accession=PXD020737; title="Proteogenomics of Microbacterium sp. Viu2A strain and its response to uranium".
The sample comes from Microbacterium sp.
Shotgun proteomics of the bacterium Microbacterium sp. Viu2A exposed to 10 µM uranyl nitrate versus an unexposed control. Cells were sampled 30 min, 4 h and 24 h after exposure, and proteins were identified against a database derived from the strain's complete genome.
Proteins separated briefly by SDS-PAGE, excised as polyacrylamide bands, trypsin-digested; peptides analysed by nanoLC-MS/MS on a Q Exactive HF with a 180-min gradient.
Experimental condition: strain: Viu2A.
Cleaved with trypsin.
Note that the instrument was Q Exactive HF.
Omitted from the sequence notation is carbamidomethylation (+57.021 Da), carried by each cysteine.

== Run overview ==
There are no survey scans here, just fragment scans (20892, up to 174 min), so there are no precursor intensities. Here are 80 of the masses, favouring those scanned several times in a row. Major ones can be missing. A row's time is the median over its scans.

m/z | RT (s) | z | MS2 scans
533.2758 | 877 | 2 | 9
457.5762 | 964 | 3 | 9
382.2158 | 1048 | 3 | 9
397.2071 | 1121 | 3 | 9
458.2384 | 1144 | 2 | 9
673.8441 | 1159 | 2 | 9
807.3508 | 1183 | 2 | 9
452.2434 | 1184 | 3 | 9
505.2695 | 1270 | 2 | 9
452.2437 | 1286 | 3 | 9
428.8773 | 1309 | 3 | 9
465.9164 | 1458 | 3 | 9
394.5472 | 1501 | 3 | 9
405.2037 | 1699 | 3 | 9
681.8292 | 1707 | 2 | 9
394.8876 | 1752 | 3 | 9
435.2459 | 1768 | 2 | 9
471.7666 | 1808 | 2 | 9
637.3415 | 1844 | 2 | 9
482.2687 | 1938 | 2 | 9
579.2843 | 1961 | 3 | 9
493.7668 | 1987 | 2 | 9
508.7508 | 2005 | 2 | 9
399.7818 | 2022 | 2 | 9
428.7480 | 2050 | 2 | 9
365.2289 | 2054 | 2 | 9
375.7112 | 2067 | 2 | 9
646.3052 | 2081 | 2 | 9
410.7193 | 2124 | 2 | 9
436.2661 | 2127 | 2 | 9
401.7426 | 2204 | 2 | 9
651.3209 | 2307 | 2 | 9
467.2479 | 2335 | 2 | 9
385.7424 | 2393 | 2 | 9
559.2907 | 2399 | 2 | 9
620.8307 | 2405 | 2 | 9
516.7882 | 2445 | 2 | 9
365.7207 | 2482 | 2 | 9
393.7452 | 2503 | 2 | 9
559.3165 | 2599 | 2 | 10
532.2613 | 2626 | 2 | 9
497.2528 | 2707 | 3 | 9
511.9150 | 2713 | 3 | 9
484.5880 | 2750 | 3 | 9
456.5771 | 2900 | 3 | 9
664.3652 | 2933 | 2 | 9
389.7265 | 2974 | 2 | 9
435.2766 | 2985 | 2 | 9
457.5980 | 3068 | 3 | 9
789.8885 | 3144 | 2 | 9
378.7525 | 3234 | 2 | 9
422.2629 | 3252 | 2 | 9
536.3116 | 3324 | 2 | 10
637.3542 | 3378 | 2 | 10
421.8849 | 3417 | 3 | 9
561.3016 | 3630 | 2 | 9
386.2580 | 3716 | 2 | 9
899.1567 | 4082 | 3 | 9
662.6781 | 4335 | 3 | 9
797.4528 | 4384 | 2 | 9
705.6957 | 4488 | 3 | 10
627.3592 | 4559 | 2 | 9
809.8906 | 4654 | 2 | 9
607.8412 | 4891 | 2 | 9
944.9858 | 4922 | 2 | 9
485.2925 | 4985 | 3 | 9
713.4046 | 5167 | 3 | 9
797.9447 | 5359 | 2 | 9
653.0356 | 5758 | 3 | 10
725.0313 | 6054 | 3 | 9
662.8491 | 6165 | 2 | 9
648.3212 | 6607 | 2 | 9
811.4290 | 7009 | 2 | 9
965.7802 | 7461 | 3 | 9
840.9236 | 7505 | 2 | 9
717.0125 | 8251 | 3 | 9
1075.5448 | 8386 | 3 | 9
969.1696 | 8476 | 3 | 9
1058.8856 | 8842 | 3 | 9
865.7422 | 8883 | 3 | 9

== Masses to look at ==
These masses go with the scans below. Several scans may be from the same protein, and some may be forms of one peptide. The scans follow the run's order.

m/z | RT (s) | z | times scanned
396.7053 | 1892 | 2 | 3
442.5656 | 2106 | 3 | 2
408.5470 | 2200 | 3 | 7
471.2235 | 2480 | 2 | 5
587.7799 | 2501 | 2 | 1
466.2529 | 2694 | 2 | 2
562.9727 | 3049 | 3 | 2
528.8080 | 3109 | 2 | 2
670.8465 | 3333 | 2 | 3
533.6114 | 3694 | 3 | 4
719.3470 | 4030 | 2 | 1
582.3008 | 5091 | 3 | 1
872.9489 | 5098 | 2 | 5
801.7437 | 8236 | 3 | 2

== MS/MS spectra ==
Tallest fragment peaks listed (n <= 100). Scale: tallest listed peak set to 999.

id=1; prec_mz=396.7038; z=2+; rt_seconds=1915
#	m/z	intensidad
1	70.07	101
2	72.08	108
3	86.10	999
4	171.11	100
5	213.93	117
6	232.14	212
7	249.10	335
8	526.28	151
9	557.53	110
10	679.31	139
Proposed peptides:
1) IGAGFDGR | 0.90
Protein: Uncharacterized protein (NMQ05_14275, A0ACD4B3S5, Microbacterium maritypicum)
Explained peaks:
immonium L/I: 86.10
b2+: 171.11
y2+: 232.14
y7+: 679.31

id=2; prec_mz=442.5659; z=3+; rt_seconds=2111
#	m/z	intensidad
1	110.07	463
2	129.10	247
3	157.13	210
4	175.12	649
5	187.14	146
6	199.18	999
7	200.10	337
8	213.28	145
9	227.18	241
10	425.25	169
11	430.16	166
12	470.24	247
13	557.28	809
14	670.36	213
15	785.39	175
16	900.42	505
Proposed peptides:
1) LLAQDDLSTGHR | 0.99
Protein: Uncharacterized protein (NMQ05_14275, A0ACD4B3S5, Microbacterium maritypicum)
Explained peaks:
immonium H: 110.07
y1+: 175.12
a2+: 199.18
internal AQ: 200.10
b2+: 227.18
internal AQDD: 430.16
y4+: 470.24
y5+: 557.28
y6+: 670.36
y7+: 785.39
y8+: 900.42

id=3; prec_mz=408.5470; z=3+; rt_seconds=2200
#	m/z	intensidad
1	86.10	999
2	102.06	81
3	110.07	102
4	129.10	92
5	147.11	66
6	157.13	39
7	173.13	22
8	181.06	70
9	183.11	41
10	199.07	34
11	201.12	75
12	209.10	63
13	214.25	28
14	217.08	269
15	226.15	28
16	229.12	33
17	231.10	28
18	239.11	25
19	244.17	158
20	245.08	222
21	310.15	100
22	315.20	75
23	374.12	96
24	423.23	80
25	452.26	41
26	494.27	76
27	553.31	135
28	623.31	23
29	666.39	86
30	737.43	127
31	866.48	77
Proposed peptides:
1) IDEEALTHAPK | 0.99
Protein: Phosphoglycerate dehydrogenase (serA, A0ACD4B1K4, Microbacterium maritypicum)
Explained peaks:
immonium L/I: 86.10
immonium E: 102.06
immonium H: 110.07
y1-H2O+: 129.10
y1+: 147.11
a2+: 201.12
internal HA: 209.10
internal DE-CO: 217.08
y2-H2O+: 226.15
b2+: 229.12
internal TH: 239.11
y2+: 244.17
internal DE: 245.08
internal THA: 310.15
y3+: 315.20
internal DEE: 374.12
internal ALTH: 423.23
y4+: 452.26
y5+: 553.31
y6+: 666.39
y7+: 737.43
y8+: 866.48

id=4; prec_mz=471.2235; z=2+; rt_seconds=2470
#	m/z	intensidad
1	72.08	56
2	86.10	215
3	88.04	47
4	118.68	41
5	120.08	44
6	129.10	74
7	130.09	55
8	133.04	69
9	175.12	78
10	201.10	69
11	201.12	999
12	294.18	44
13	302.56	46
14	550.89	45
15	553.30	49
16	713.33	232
Proposed peptides:
1) DICGTTFK | 0.90
Protein: Pyruvate kinase (pyk, A0AAD4A091, Microbacterium maritypicum)
Explained peaks:
immonium L/I: 86.10
a1+: 88.04
immonium F: 120.08
y1-H2O+: 129.10
y1-NH3+: 130.09
immonium C(cam): 133.04
a2+: 201.12
y2+: 294.18
y5+: 553.30
y6+: 713.33

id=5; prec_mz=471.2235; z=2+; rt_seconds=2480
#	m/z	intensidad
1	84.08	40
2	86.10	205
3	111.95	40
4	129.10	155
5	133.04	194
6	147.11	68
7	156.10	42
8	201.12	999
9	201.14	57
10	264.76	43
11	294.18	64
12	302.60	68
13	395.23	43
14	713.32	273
Proposed peptides:
1) DICGTTFK | 0.99
Protein: Pyruvate kinase (pyk, A0AAD4A091, Microbacterium maritypicum)
Explained peaks:
immonium K-NH3: 84.08
immonium L/I: 86.10
y1-H2O+: 129.10
immonium C(cam): 133.04
y1+: 147.11
a2+: 201.12
y2+: 294.18
y3+: 395.23
y6+: 713.32

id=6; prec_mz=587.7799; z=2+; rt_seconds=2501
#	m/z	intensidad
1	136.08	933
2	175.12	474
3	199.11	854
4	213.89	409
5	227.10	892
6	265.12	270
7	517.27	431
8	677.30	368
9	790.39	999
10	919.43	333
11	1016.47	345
Proposed peptides:
1) GTPELCGVADR | 0.99
Protein: 2-amino-3-ketobutyrate coenzyme A ligase (kbl, A0AAD3X5W5, Microbacterium maritypicum)
Explained peaks:
y1+: 175.12
internal TP: 199.11
internal PE: 227.10
y5+: 517.27
y6+: 677.30
y7+: 790.39
y8+: 919.43
y9+: 1016.47

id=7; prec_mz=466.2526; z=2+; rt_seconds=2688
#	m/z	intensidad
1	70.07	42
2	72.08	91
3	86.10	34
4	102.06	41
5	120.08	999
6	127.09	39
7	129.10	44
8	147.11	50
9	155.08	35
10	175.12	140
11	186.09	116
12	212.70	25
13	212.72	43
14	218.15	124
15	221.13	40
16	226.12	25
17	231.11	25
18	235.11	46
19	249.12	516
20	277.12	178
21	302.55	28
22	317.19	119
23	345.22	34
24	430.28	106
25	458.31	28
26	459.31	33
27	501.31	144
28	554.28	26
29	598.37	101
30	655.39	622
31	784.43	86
Proposed peptides:
1) FEGPALAAR | 0.99
Protein: Glycosyl transferase (F6W70_07770, A0AAD4A058, Microbacterium maritypicum)
Explained peaks:
immonium P: 70.07
immonium L/I: 86.10
immonium E: 102.06
immonium F: 120.08
internal GP-CO: 127.09
internal GP: 155.08
y1+: 175.12
internal GPA: 226.12
a2+: 249.12
b2+: 277.12
y3+: 317.19
y4+: 430.28
y5+: 501.31
y6+: 598.37
y7+: 655.39
y8+: 784.43

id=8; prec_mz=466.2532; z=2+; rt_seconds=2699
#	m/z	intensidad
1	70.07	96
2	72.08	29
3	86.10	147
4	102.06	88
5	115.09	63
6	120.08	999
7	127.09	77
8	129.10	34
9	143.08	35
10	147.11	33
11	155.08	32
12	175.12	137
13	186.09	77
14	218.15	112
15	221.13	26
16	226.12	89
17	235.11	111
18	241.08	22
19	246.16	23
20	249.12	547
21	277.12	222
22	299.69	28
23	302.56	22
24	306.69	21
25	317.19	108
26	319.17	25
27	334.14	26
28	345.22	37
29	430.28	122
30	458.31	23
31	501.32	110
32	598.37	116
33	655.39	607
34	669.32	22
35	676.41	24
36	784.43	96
The same precursor as scan 7 and at about the same time. The peaks in common include that scan's b2+, y1+, y3+, y4+, y5+, y6+, y7+ and y8+.
Proposed peptides:
1) FEGPALAAR | 0.99
Protein: Glycosyl transferase (F6W70_07770, A0AAD4A058, Microbacterium maritypicum)
Explained peaks:
immonium P: 70.07
immonium L/I: 86.10
immonium E: 102.06
internal AA-CO: 115.09
immonium F: 120.08
internal GP-CO: 127.09
internal AA: 143.08
internal GP: 155.08
y1+: 175.12
internal GPA: 226.12
y2+: 246.16
a2+: 249.12
b2+: 277.12
y6++: 299.69
y3+: 317.19
b3+: 334.14
y4+: 430.28
y5+: 501.32
y6+: 598.37
y7+: 655.39
y8+: 784.43

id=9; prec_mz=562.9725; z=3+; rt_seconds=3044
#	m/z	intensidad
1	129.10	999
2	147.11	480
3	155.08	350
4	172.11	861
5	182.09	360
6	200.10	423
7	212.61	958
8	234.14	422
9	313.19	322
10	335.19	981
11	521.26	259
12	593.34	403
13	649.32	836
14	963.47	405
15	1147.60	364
Proposed peptides:
1) QAVIQALADKGAADTSK | 0.98
Protein: Glycosyl transferase (F6W70_07770, A0AAD4A058, Microbacterium maritypicum)
Explained peaks:
y1-H2O+: 129.10
y1+: 147.11
a2+: 172.11
b2-H2O+: 182.09
b2+: 200.10
y2+: 234.14
internal IQA: 313.19
y3+: 335.19
y5+: 521.26
b6-H2O+: 593.34
y7+: 649.32
y10+: 963.47
y12+: 1147.60

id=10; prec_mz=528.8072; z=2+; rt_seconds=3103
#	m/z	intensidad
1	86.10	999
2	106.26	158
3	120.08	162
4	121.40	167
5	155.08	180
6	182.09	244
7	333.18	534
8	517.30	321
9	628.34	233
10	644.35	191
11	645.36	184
Proposed peptides:
1) QAVIQALADK | 0.90
Protein: Glycosyl transferase (F6W70_07770, A0AAD4A058, Microbacterium maritypicum)
Explained peaks:
immonium L/I: 86.10
b2-H2O+: 182.09
y3+: 333.18
y5+: 517.30
y6-NH3+: 628.34
y6+: 645.36

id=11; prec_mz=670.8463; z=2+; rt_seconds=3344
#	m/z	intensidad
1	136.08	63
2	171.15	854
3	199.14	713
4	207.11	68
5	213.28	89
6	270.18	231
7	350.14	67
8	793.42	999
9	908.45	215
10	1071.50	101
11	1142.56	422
Proposed peptides:
1) VVAYDPYVTSAR | 0.90
Protein: Phosphoglycerate dehydrogenase (serA, A0ACD4B1K4, Microbacterium maritypicum)
Explained peaks:
immonium Y: 136.08
a2+: 171.15
b2+: 199.14
b3+: 270.18
internal AYD: 350.14
y7+: 793.42
y8+: 908.45
y9+: 1071.50
y10+: 1142.56

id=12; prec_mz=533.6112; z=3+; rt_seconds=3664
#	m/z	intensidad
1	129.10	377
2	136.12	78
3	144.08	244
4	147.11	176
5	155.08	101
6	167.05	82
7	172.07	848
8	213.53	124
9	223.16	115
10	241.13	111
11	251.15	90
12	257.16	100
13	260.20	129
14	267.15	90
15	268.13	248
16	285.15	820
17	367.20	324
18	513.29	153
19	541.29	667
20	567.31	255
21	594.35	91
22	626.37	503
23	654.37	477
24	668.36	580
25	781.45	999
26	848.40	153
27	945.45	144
Proposed peptides:
1) TRPWIPGTADEDLK | 0.90
Protein: a variant or close relative of Trehalose 6-phosphate phosphatase (otsB, A0AAD3X4K7, Microbacterium maritypicum)
Explained peaks:
y1-H2O+: 129.10
y1+: 147.11
b2-NH3+: 241.13
y2+: 260.20
a4+: 513.29
b4+: 541.29
a5+: 626.37
b5+: 654.37
y8+: 848.40
y9+: 945.45

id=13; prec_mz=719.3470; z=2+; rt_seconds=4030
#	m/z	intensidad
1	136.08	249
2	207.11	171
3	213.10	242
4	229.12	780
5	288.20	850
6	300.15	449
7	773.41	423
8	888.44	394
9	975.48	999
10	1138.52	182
Proposed peptides:
1) LDAYSDAAEVDLR | 0.99
Protein: [acyl-carrier-protein] S-malonyltransferase (MLI01_20040, A0A4Y4B8K9, Microbacterium maritypicum)
Explained peaks:
immonium Y: 136.08
b2+: 229.12
y2+: 288.20
b3+: 300.15
y7+: 773.41
y8+: 888.44
y9+: 975.48
y10+: 1138.52

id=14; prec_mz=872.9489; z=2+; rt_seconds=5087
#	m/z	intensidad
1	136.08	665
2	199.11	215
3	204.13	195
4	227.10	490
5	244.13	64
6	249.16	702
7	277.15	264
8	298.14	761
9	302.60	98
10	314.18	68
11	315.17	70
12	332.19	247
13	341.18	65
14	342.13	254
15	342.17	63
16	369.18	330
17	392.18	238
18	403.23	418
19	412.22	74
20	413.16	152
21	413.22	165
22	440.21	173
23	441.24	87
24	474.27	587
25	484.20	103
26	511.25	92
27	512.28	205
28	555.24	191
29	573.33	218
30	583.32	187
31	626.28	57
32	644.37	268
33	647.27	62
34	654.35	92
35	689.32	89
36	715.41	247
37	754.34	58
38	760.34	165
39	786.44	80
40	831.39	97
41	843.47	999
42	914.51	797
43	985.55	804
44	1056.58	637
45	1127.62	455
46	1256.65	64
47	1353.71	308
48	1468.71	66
Proposed peptides:
1) YLDPEAAAAGAAAVAAQGK | 0.99
Protein: 2,3-bisphosphoglycerate-dependent phosphoglycerate mutase (gpm, A0A4Y4B4A3, Microbacterium maritypicum)
Explained peaks:
immonium Y: 136.08
internal PE-CO: 199.11
y2+: 204.13
internal PE: 227.10
a2+: 249.16
b2+: 277.15
internal PEA: 298.14
y3-H2O+: 314.18
y3-NH3+: 315.17
y3+: 332.19
internal DPE: 342.13
internal PEAA: 369.18
b3+: 392.18
y4+: 403.23
internal PEAAA: 440.21
y5+: 474.27
internal PEAAAA: 511.25
y6+: 573.33
y7+: 644.37
b6+: 689.32
y8+: 715.41
b7+: 760.34
y9+: 786.44
b8+: 831.39
y10+: 843.47
y11+: 914.51
y12+: 985.55
y13+: 1056.58
y14+: 1127.62
y15+: 1256.65
y16+: 1353.71

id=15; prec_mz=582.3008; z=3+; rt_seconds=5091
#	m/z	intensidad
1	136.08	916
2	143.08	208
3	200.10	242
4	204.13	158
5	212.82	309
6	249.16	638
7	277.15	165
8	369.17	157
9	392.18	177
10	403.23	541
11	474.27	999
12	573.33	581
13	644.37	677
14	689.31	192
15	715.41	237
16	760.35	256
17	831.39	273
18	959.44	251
Same neutral mass as scan 14, in a different charge state and at about the same time. Shared peaks include that scan's b7+, b8+, y2+, y4+, y5+, y6+, y7+ and y8+.
Proposed peptides:
1) YLDPEAAAAGAAAVAAQGK | 0.99
Protein: 2,3-bisphosphoglycerate-dependent phosphoglycerate mutase (gpm, A0A4Y4B4A3, Microbacterium maritypicum)
Explained peaks:
immonium Y: 136.08
internal AA: 143.08
internal AQ: 200.10
y2+: 204.13
a2+: 249.16
b2+: 277.15
internal PEAA: 369.17
b3+: 392.18
y4+: 403.23
y5+: 474.27
y6+: 573.33
y7+: 644.37
b6+: 689.31
y8+: 715.41
b7+: 760.35
b8+: 831.39
b10+: 959.44

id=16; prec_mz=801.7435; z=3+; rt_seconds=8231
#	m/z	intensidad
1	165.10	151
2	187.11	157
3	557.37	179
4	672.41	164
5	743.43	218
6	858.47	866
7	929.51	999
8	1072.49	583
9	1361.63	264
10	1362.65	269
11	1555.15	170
Proposed peptides:
1) DVDGTDREALFAALADADAVLVR | 0.90
Protein: Phosphoglycerate dehydrogenase (serA, A0ACD4B1K4, Microbacterium maritypicum)
Explained peaks:
a2+: 187.11
y5+: 557.37
y7+: 743.43
y8+: 858.47
y9+: 929.51
b10+: 1072.49
b13+: 1361.63
b13+ M+1: 1362.65

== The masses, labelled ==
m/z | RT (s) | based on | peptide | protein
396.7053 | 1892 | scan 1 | IGAGFDGR | Uncharacterized protein (A0ACD4B3S5)
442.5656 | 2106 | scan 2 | LLAQDDLSTGHR | Uncharacterized protein (A0ACD4B3S5)
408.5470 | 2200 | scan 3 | IDEEALTHAPK | serA
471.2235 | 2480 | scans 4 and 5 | DICGTTFK | pyk
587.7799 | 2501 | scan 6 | GTPELCGVADR | kbl
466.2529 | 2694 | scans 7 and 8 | FEGPALAAR | Glycosyl transferase (A0AAD4A058)
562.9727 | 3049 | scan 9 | QAVIQALADKGAADTSK | Glycosyl transferase (A0AAD4A058)
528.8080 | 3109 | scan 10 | QAVIQALADK | Glycosyl transferase (A0AAD4A058)
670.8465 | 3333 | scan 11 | VVAYDPYVTSAR | serA
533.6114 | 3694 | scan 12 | TRPWIPGTADEDLK | a variant or close relative of otsB
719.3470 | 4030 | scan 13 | LDAYSDAAEVDLR | [acyl-carrier-protein] S-malonyltransferase (A0A4Y4B8K9)
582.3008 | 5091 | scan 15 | YLDPEAAAAGAAAVAAQGK | gpm
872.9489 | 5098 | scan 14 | YLDPEAAAAGAAAVAAQGK | gpm
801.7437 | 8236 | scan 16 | DVDGTDREALFAALADADAVLVR | serA

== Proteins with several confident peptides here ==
- Scans 1 and 2: 2 peptides of Uncharacterized protein (NMQ05_14275, A0ACD4B3S5, Microbacterium maritypicum). These scans cover residues 347-354 and 575-586 of its 932 residues.
- Scans 3, 11 and 16: 3 peptides of Phosphoglycerate dehydrogenase (serA, A0ACD4B1K4, Microbacterium maritypicum). These scans cover residues 28-50, 55-65 and 167-178 of its 534 residues.
- Scans 7, 8, 9 and 10: 3 peptides of Glycosyl transferase (F6W70_07770, A0AAD4A058, Microbacterium maritypicum). These scans cover residues 393-401 and 544-560 of its 661 residues.